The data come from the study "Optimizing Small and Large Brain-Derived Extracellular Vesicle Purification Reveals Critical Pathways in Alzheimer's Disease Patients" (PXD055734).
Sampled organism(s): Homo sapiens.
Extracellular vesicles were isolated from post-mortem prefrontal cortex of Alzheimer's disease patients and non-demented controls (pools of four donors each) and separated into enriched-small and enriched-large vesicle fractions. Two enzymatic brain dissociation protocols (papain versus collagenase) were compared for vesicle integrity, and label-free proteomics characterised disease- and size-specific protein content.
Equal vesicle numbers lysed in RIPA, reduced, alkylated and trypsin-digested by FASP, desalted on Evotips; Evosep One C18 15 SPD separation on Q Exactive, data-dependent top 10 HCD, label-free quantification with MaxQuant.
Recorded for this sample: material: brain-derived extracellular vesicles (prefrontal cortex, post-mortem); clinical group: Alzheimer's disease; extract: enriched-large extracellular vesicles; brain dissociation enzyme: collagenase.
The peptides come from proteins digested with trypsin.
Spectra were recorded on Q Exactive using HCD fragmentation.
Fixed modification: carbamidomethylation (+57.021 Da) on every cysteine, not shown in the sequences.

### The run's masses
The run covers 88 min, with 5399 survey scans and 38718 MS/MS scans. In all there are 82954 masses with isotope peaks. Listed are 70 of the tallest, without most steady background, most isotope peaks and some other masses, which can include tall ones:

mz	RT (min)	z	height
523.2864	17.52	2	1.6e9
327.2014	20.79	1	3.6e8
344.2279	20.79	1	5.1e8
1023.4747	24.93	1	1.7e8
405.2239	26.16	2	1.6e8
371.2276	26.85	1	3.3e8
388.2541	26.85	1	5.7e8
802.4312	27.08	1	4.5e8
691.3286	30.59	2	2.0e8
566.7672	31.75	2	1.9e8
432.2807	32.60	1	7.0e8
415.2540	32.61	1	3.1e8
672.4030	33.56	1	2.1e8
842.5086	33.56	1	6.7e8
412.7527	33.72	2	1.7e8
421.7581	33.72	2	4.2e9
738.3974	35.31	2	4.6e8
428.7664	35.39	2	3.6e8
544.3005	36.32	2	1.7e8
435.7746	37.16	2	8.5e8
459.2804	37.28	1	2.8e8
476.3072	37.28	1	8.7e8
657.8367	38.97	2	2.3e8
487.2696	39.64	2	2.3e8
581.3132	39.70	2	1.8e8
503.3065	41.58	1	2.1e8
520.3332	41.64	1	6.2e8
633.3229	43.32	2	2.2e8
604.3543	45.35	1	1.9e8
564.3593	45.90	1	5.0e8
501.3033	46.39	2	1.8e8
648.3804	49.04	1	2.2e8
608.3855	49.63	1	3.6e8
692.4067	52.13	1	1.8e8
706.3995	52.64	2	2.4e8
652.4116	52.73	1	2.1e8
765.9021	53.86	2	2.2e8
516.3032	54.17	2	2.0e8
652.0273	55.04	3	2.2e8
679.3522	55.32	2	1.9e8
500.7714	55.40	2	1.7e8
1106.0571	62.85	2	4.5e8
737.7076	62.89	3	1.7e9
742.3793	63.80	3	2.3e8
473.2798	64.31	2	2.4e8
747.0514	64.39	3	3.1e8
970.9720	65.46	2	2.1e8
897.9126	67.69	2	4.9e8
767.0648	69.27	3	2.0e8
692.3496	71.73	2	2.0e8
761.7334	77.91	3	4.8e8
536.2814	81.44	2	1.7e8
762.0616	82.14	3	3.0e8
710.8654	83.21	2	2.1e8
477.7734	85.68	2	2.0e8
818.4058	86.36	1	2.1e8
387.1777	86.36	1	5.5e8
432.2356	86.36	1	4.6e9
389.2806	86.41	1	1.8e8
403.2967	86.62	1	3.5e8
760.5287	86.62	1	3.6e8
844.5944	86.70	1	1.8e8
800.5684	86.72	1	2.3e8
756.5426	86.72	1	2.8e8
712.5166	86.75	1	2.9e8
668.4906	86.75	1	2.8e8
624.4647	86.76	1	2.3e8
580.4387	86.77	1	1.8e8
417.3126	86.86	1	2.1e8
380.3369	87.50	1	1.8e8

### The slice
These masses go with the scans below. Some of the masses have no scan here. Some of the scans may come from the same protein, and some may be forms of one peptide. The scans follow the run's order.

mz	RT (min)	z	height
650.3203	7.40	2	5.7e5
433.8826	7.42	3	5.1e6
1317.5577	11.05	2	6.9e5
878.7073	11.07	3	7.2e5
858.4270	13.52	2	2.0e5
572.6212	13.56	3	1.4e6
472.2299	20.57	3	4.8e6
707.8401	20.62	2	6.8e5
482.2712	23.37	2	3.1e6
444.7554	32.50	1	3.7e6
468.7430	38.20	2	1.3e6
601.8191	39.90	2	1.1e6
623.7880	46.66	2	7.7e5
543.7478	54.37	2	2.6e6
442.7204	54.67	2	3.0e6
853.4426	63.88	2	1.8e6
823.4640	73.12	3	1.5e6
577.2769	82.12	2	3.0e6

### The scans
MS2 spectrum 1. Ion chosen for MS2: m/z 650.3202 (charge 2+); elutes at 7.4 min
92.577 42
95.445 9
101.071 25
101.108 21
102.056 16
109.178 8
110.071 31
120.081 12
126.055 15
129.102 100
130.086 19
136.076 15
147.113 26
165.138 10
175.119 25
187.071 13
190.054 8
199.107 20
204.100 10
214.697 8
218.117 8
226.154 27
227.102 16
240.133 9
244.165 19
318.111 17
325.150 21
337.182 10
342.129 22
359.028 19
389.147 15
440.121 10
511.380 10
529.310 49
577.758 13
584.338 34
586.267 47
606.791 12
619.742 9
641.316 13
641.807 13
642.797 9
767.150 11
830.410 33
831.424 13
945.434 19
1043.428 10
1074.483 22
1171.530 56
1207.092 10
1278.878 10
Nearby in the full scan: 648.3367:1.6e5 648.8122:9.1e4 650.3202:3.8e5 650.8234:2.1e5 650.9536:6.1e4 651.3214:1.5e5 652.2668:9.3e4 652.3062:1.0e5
Assignments:
147.113: y1 +K
244.165: y2 +P
529.310: y4 +ER
830.410: y6 +WD
945.434: y7 +D
1074.483: y8 +E
1171.530: y9 +P
586.267: y9++
226.154: b2 +KP
129.102: y1-H2O
130.086: y1-NH3
577.758: y9-NH3++
337.182: b3-H2O
101.108: a1
641.316: parent-H2O++
641.807: parent-NH3++
342.129: int PED
102.056: Imm-E
Putative peptide: KPEDWDERPK, almost certain

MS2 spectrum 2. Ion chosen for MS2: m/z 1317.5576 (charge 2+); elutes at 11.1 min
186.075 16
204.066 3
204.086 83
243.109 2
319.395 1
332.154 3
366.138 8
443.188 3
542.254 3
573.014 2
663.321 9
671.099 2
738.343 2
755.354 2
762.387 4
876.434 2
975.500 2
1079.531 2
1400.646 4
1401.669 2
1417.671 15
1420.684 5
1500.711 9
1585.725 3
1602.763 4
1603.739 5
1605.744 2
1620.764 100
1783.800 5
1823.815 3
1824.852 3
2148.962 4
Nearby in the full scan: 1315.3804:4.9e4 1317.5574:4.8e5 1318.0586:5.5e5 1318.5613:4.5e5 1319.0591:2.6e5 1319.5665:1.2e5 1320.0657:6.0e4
Assignments:
663.321: y5
762.387: y6 +V
876.434: y7 +N
975.500: y8 +V
443.188: b4
542.254: b5 +V
755.354: b7 +NV
738.343: b7-NH3
186.075: HexNAc-H2O oxonium
204.086: HexNAc oxonium
366.138: HexHexNAc oxonium
1417.671: Y0
1620.764: Y1
1823.815: Y2
243.109: int NQ
Putative peptide: AENQVN[Glycan:HexNAc2Hex5]VTCQVR, highly likely

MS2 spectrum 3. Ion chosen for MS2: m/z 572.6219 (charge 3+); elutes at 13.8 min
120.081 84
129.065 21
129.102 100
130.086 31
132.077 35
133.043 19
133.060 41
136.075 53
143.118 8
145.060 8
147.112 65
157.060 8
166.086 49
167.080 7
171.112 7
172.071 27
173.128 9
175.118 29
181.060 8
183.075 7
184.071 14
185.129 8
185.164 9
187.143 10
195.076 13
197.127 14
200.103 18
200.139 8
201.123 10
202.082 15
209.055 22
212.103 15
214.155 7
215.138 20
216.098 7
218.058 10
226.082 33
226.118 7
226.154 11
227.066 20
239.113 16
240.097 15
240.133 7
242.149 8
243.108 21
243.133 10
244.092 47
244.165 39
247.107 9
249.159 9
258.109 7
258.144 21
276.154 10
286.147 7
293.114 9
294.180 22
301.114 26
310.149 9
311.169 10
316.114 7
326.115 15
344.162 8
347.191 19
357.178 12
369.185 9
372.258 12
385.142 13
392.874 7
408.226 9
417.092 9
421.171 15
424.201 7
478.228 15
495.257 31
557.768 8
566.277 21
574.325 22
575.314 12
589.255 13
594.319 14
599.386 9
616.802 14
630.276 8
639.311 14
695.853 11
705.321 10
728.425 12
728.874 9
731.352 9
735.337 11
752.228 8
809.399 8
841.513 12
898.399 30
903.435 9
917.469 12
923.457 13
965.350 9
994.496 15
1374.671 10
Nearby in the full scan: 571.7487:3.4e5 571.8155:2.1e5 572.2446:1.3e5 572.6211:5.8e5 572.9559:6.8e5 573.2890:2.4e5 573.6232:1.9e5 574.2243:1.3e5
Assignments:
147.112: y1 +K
294.180: y2 +F
408.226: y3 +N
495.257: y4 +S
594.319: y5 +V
923.457: y8 +NNT
994.496: y9 +A
566.277: y10++ +H
616.802: y11++ +T
243.108: b2 +NQ
129.102: y1-H2O
130.086: y1-NH3
478.228: y4-NH3
557.768: y10-NH3++
226.082: b2-NH3
705.321: b6-NH3
310.149: int THA
120.081: Imm-F
Putative peptide: NQQITHANNTVSNFK, almost certain

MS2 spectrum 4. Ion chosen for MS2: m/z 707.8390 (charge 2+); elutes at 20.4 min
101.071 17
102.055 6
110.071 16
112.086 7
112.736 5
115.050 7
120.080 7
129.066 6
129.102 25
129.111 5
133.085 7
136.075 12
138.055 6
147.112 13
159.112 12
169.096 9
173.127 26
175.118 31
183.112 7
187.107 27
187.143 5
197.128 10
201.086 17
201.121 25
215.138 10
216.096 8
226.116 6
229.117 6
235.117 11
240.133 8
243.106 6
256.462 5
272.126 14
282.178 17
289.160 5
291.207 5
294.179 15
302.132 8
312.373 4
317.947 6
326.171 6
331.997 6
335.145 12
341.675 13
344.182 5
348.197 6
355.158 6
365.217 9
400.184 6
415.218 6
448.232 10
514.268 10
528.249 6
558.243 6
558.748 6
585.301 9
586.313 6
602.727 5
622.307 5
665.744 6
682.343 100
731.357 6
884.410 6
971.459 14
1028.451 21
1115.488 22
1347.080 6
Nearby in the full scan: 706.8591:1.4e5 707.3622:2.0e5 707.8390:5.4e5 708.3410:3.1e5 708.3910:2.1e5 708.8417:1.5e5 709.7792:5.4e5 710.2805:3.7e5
Assignments:
175.118: y1 +R
335.145: y2 +C
448.232: y3 +L
585.301: y4 +H
682.343: y5 +P
884.410: y7 +SD
1028.451: y9 +GS
1115.488: y10 +S
558.243: y10++
187.107: b2 +VS
169.096: b2-H2O
282.178: b3-H2O
159.112: a2
110.071: Imm-H
112.086: Imm-R-NH3
558.748: y10++ isotope
Putative peptide: VSLSGSSDPHLCR, almost certain

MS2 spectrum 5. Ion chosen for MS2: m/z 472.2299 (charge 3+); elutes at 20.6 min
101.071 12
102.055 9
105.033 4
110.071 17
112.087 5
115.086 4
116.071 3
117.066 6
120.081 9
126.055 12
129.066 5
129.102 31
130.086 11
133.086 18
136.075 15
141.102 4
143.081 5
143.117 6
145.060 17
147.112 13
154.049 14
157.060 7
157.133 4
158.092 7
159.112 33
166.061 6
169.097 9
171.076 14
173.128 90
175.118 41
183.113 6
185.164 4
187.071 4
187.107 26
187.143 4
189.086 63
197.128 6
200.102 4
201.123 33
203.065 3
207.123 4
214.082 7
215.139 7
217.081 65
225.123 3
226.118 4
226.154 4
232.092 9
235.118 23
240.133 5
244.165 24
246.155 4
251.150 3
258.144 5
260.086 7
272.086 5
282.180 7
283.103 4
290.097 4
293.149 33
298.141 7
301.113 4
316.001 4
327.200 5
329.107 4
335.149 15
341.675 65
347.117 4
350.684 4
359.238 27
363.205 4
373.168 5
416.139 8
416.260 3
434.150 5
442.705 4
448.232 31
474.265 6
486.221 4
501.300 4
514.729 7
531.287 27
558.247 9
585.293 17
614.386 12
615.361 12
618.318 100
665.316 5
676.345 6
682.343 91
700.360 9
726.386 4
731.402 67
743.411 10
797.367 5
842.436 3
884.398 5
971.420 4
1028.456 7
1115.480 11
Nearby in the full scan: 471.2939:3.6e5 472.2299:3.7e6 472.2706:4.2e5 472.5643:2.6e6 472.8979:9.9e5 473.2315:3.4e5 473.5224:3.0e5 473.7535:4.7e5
The same neutral mass as scan 4, at another charge and at about the same time. Recurring here: that scan's y2, y3, y4, y5, y7, y9, y10 and y10++.
Assignments:
175.118: y1 +R
335.149: y2 +C
448.232: y3 +L
585.293: y4 +H
293.149: y4++
682.343: y5 +P
341.675: y5++
797.367: y6 +D
884.398: y7 +S
442.705: y7++
486.221: y8++ +S
1028.456: y9 +G
514.729: y9++
1115.480: y10 +S
558.247: y10++
187.107: b2 +VS
158.092: y1-NH3
665.316: y5-NH3
169.097: b2-H2O
282.180: b3-H2O
159.112: a2
117.066: int SG-CO
145.060: int SG
173.128: int SL-CO
183.113: int SL-H2O
201.123: int SL
203.065: int SD
207.123: int PH-CO
214.082: int SGS-H2O
232.092: int SGS
235.118: int PH
240.133: int LSG-H2O
251.150: int HL
258.144: int LSG
272.086: int SSD-H2O
290.097: int SSD
347.117: int GSSD
110.071: Imm-H
112.087: Imm-R-NH3
Putative peptide: VSLSGSSDPHLCR, almost certain

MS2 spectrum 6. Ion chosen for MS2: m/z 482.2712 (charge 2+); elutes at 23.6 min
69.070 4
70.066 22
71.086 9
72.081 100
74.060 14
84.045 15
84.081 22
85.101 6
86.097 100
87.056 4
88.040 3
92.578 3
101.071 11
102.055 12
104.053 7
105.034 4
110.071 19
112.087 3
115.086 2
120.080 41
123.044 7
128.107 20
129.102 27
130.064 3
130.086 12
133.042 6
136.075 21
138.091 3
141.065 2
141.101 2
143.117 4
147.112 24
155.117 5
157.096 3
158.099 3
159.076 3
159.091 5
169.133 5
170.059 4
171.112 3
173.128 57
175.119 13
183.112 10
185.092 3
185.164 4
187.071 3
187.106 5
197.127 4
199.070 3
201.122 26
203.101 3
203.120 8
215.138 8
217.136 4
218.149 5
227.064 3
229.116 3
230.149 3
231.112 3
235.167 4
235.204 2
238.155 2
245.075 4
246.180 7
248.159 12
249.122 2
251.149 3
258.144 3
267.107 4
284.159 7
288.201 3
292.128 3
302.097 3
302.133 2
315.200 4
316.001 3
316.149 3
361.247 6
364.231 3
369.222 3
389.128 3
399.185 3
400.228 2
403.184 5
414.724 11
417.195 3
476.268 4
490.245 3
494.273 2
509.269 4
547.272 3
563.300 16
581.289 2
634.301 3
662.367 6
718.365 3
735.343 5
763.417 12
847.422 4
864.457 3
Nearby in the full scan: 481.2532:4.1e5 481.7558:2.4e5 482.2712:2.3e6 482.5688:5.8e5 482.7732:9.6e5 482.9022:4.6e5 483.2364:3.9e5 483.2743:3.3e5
Assignments:
147.112: y1 +K
248.159: y2 +T
361.247: y3 +L
476.268: y4 +D
563.300: y5 +S
662.367: y6 +V
763.417: y7 +T
864.457: y8 +T
201.122: b2 +VT
129.102: y1-H2O
130.086: y1-NH3
230.149: y2-H2O
183.112: b2-H2O
284.159: b3-H2O
173.128: a2
185.092: int TT-H2O
187.106: int VS
197.127: int LT-H2O
203.101: int TT
215.138: int LT
229.116: int DL
302.133: int VSD
316.149: int SDL
417.195: int SDLT
72.081: Imm-V
74.060: Imm-T
84.081: Imm-K-NH3
86.097: Imm-L/I
88.040: Imm-D
Putative peptide: VTTVSDLTK, almost certain

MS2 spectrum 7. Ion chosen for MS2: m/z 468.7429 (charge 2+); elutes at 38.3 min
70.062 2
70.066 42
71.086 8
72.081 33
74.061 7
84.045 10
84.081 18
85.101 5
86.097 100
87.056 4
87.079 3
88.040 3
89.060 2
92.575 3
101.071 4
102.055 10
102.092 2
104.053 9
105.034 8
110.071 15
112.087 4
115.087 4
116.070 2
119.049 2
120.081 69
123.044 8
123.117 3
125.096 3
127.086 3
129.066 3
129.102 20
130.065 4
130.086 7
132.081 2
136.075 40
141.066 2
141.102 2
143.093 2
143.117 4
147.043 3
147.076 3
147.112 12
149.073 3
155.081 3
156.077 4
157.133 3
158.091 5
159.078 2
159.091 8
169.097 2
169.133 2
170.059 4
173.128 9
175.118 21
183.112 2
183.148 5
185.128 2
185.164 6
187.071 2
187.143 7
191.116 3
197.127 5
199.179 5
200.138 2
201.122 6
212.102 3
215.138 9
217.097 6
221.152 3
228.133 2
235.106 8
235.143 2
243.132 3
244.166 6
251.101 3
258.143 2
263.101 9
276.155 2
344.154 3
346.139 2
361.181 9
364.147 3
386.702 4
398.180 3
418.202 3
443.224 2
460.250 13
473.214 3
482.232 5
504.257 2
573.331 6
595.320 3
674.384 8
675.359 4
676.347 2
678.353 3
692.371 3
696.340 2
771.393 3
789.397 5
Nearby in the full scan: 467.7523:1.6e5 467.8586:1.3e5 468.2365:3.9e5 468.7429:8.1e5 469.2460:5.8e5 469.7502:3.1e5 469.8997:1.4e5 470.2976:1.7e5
Assignments:
175.118: y1 +R
361.181: y3 +GE
460.250: y4 +V
573.331: y5 +L
674.384: y6 +T
789.397: y7 +D
263.101: b2 +FD
364.147: b3 +T
158.091: y1-NH3
344.154: y3-NH3
443.224: y4-NH3
771.393: y7-H2O
346.139: b3-H2O
235.106: a2
187.071: int GE
187.143: int TL-CO
197.127: int TL-H2O
215.138: int TL
72.081: Imm-V
74.061: Imm-T
84.045: Imm-E-H2O
86.097: Imm-L/I
88.040: Imm-D
102.055: Imm-E
112.087: Imm-R-NH3
120.081: Imm-F
Putative peptide: FDTLVGER, almost certain

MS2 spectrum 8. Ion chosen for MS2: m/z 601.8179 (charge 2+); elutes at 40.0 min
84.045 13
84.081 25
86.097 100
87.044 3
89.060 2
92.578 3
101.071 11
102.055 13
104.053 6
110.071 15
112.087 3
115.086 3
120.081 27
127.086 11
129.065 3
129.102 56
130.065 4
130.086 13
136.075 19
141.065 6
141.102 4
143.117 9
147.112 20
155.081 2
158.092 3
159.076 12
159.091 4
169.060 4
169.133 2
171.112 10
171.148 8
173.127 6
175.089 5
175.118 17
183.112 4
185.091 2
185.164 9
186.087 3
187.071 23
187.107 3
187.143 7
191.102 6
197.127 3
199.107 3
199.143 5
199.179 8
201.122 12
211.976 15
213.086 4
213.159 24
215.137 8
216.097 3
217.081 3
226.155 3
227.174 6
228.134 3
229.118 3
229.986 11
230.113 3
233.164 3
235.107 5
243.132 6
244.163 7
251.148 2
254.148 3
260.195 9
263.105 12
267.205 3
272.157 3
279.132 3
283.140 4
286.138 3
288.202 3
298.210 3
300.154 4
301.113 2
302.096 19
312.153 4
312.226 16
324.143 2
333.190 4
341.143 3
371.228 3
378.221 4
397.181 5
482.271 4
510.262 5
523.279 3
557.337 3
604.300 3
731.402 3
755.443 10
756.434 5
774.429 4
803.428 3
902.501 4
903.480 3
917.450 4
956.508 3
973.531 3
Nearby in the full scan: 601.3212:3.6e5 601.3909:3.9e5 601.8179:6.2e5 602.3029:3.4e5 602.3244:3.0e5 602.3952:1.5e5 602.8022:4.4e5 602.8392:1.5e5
Assignments:
147.112: y1 +K
260.195: y2 +L
774.429: y7
903.480: y8 +E
187.071: b2 +AD
300.154: b3 +L
129.102: y1-H2O
130.086: y1-NH3
169.060: b2-H2O
159.076: a2
272.157: a3
84.045: Imm-E-H2O
84.081: Imm-K-NH3
86.097: Imm-L/I
101.071: Imm-Q
102.055: Imm-E
Putative peptide: ADLEAQVESLK, about even

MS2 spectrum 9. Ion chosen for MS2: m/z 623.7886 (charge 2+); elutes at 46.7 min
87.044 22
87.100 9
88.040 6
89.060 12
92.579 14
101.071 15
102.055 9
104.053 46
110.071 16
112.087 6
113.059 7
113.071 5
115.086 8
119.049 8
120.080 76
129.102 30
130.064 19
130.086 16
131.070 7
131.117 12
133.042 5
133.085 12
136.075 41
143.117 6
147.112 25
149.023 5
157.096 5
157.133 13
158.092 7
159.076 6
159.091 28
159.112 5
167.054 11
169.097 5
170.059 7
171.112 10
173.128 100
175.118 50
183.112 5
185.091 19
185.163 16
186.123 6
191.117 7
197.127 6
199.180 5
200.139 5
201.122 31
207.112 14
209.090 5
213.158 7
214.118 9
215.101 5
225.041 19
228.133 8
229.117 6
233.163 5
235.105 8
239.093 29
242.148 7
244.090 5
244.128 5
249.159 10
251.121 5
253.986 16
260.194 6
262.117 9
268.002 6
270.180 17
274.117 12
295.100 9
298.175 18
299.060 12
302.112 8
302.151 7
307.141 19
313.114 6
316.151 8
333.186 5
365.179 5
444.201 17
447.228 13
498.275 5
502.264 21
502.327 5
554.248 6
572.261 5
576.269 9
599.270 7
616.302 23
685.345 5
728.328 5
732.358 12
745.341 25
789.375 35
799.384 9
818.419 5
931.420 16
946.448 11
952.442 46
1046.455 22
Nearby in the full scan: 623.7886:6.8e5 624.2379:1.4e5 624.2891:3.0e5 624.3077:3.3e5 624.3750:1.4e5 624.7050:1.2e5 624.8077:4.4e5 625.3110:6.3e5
Assignments:
175.118: y1 +R
502.264: y4 +PTE
616.302: y5 +N
745.341: y6 +E
931.420: y7 +W
1046.455: y8 +D
201.122: b2 +SL
316.151: b3 +D
158.092: y1-NH3
599.270: y5-NH3
728.328: y6-NH3
183.112: b2-H2O
173.128: a2
88.040: Imm-D
102.055: Imm-E
112.087: Imm-R-NH3
159.091: Imm-W
Putative peptide: SLDWENPTER, almost certain
Likely interfering peptide: LGMFNIQHCK, 2+, precursor 624.30. Ions: y1 147.112, b2 171.112, b3 302.151, y2 307.141, y3 444.201, y4 572.261, y5 685.345, y6 799.384, y7 946.448

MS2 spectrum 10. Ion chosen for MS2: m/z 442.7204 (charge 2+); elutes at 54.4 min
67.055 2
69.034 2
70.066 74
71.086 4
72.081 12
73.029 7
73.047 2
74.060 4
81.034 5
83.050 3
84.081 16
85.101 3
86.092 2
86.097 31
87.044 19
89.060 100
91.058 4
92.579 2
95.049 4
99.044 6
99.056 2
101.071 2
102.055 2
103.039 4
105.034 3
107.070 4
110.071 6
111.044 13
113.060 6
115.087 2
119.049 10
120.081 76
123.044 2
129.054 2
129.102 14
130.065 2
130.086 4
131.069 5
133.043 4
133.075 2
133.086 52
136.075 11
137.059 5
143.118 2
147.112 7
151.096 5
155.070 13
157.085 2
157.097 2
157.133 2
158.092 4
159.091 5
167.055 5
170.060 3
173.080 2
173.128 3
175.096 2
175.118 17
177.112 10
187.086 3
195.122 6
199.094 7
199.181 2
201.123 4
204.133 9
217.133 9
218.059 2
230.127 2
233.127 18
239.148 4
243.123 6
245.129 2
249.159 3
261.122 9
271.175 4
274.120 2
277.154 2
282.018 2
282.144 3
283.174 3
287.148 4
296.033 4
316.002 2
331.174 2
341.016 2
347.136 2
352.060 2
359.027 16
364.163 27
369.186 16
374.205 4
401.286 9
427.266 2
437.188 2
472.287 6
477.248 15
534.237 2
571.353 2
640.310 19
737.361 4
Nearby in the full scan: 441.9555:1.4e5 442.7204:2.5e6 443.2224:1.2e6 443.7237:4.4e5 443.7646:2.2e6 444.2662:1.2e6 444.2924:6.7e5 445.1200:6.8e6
Assignments:
147.112: y1 +K
204.133: y2 +G
364.163: y3 +C
477.248: y4 +L
640.310: y5 +Y
737.361: y6 +P
369.186: y6++
245.129: b2 +FP
129.102: y1-H2O
130.086: y1-NH3
347.136: y3-NH3
217.133: a2
374.205: int PYL
534.237: int PYLC
70.066: Imm-P
84.081: Imm-K-NH3
86.097: Imm-L/I
120.081: Imm-F
133.043: Imm-C(cam)
136.075: Imm-Y
Putative peptide: FPYLCGK, almost certain

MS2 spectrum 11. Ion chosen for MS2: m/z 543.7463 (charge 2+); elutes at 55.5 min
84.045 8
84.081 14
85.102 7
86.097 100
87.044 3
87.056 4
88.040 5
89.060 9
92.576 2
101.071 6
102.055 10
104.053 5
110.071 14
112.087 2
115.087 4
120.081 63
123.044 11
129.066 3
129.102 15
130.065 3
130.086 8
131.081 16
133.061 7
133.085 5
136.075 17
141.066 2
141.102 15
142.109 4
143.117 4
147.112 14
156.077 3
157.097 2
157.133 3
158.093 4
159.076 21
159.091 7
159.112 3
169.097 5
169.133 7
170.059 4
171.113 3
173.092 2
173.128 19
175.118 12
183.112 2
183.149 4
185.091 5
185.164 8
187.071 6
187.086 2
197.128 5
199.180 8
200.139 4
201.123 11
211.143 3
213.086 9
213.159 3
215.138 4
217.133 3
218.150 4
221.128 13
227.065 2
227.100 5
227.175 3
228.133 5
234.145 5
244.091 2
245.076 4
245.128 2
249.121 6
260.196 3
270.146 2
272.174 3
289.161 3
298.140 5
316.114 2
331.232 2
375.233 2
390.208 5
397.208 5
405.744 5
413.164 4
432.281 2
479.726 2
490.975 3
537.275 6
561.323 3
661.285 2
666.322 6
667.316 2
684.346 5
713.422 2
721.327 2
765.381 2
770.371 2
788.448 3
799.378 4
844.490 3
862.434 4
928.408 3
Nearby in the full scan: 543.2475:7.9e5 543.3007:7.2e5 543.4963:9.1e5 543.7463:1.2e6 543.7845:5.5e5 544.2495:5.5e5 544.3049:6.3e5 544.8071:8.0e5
Assignments:
175.118: y1 +R
289.161: y3 +GG
390.208: y4 +T
537.275: y5 +F
684.346: y6 +F
799.378: y7 +D
928.408: y8 +E
159.076: b2 +SA
158.093: y1-NH3
667.316: y6-NH3
141.066: b2-H2O
131.081: a2
316.114: int AED
84.045: Imm-E-H2O
88.040: Imm-D
102.055: Imm-E
112.087: Imm-R-NH3
120.081: Imm-F
Putative peptide: SAEDFFTGGR, almost certain

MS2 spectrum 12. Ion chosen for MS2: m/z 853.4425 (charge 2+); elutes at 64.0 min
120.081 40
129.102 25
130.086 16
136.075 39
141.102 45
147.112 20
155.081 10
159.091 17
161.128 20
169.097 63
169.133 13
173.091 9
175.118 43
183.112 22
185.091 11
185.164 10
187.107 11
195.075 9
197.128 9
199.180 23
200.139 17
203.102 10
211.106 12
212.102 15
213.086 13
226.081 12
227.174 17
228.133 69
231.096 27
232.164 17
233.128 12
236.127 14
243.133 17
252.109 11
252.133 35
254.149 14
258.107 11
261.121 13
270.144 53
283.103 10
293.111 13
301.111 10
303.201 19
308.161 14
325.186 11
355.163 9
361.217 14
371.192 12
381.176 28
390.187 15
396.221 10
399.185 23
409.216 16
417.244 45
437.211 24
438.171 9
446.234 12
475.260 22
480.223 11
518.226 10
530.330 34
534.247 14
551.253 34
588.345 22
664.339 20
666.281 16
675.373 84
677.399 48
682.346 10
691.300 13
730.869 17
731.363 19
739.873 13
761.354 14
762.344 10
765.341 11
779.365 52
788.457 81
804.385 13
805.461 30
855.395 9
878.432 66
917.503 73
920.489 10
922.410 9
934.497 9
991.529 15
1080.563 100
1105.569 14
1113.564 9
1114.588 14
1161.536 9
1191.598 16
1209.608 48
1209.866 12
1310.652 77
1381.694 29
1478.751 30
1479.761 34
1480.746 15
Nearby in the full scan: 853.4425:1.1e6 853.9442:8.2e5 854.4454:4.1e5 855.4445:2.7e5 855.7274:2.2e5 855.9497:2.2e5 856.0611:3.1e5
Assignments:
175.118: y1 +R
361.217: y3 +SV
475.260: y4 +N
588.345: y5 +L
675.373: y6 +S
788.457: y7 +I
917.503: y8 +E
1080.563: y9 +Y
1209.608: y10 +E
1310.652: y11 +T
1381.694: y12 +A
1478.751: y13 +P
739.873: y13++
228.133: b2 +LN
325.186: b3 +P
396.221: b4 +A
1191.598: y10-H2O
682.346: y12-H2O++
730.869: y13-H2O++
731.363: y13-NH3++
211.106: b2-NH3
308.161: b3-NH3
200.139: a2
252.133: int PAT-H2O
270.144: int PAT
399.185: int PATE
136.075: Imm-Y
1479.761: y13 isotope
Putative peptide: LNPATEYEISLNSVR, almost certain

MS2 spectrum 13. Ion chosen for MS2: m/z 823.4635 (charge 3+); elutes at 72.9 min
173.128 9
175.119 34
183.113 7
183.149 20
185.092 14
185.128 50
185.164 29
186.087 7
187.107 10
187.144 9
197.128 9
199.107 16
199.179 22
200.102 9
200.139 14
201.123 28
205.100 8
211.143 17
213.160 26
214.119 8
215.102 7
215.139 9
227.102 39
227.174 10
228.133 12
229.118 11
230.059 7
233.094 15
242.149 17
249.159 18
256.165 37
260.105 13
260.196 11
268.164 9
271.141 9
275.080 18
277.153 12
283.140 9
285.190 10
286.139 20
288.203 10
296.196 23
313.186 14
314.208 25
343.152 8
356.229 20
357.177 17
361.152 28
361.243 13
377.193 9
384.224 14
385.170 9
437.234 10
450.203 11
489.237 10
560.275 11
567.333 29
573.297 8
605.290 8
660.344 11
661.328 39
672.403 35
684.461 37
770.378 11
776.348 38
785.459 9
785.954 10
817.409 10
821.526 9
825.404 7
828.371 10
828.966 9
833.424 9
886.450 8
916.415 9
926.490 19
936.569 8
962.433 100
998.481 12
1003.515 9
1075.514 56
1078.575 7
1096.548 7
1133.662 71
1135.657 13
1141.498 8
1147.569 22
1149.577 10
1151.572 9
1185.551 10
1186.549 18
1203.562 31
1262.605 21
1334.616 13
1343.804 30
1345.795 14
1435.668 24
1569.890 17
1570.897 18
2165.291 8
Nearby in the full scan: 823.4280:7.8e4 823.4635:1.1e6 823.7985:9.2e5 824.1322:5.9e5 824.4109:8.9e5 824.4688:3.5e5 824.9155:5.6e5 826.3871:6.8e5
Assignments:
260.196: y2 +LK
361.243: y3 +T
684.461: y6 +PLL
821.526: y7 +H
1133.662: y10 +PTN
567.333: y10++
1343.804: y12 +PL
672.403: y12++
1569.890: y14 +PE
785.459: y14++
828.966: y15++ +S
185.128: b2 +IA
256.165: b3 +A
384.224: b5 +AG
356.229: a5
200.102: int AAG
214.119: int AAA
242.149: int AGL
271.141: int AAAG
286.139: int GLD
313.186: int AAGL
357.177: int AGLD
660.344: int PLPTNH
785.954: y14++ isotope
1570.897: y14 isotope
Putative peptide: IAAAGLDVTSPEPLPTNHPLLTLK, highly likely
Likely interfering peptide: LVTMQIWDTAGQER, 2+, precursor 824.41. Ions: y1 175.119, b2 213.160, b3 314.208, y4 489.237, y5 560.275, y6 661.328, y7 776.348, y8 962.433, y9 1075.514, y11 1334.616

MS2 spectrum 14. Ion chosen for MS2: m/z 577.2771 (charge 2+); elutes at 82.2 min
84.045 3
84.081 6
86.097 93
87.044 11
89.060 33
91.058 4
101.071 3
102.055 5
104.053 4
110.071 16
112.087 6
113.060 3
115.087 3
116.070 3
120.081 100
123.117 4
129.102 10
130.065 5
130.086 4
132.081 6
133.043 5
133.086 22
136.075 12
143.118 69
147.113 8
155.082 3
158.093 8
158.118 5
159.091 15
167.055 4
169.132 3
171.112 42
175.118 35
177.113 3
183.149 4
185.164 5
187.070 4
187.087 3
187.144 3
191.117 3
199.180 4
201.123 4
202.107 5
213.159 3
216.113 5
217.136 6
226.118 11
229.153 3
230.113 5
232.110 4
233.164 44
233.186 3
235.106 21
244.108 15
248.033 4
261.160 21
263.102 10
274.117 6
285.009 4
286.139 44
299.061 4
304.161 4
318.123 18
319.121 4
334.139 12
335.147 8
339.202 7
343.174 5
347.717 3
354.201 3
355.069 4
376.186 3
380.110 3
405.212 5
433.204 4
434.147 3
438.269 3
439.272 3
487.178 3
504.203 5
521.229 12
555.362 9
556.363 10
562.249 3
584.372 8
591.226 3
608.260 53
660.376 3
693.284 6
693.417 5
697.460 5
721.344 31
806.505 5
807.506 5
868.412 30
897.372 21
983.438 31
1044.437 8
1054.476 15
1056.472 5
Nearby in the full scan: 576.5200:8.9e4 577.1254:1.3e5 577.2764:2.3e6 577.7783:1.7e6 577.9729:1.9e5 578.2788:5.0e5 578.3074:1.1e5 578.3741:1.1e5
Assignments:
175.118: y1 +R
335.147: y2 +C
521.229: y3 +W
608.260: y4 +S
721.344: y5 +L
868.412: y6 +F
983.438: y7 +D
1054.476: y8 +A
171.112: b2 +VA
286.139: b3 +D
433.204: b4 +F
158.093: y1-NH3
318.123: y2-NH3
504.203: y3-NH3
143.118: a2
405.212: a4
187.070: int AD
201.123: int LS
233.164: int FL-CO
235.106: int DF-CO
261.160: int FL
263.102: int DF
274.117: int SW
334.139: int ADF
376.186: int DFL
434.147: int SWC
86.097: Imm-L/I
112.087: Imm-R-NH3
120.081: Imm-F
133.043: Imm-C(cam)
159.091: Imm-W
Putative peptide: VADFLSWCR, almost certain

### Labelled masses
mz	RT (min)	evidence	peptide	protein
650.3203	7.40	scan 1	KPEDWDERPK	CANX
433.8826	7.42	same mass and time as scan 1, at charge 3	KPEDWDERPK	CANX
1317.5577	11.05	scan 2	AENQVN[Glycan:HexNAc2Hex5]VTCQVR	SIRPA (or a close relative)
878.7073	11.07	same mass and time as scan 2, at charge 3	AENQVN[Glycan:HexNAc2Hex5]VTCQVR	SIRPA (or a close relative)
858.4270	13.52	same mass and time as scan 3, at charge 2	NQQITHANNTVSNFK	HSPH1
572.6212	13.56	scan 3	NQQITHANNTVSNFK	HSPH1
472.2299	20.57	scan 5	VSLSGSSDPHLCR	ENTPD2
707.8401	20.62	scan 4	VSLSGSSDPHLCR	ENTPD2
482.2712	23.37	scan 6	VTTVSDLTK	SIRPA (or a close relative)
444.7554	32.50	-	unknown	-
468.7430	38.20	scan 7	FDTLVGER	ABCB1 (or a close relative)
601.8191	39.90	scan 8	ADLEAQVESLK (uncertain)	-
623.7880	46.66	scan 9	SLDWENPTER	AGL
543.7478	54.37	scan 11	SAEDFFTGGR	SLC5A5
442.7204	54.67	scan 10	FPYLCGK	SLC6A1
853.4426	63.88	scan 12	LNPATEYEISLNSVR	TNR
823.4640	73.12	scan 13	IAAAGLDVTSPEPLPTNHPLLTLK	GRHPR
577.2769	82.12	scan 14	VADFLSWCR	BST1

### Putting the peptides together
- Scans 2 and 6: 2 peptides of Tyrosine-protein phosphatase non-receptor type substrate 1 (SIRPA, P78324). These scans cover residues 90-98 and 265-276 of its 504 residues. Each could also come from a close relative.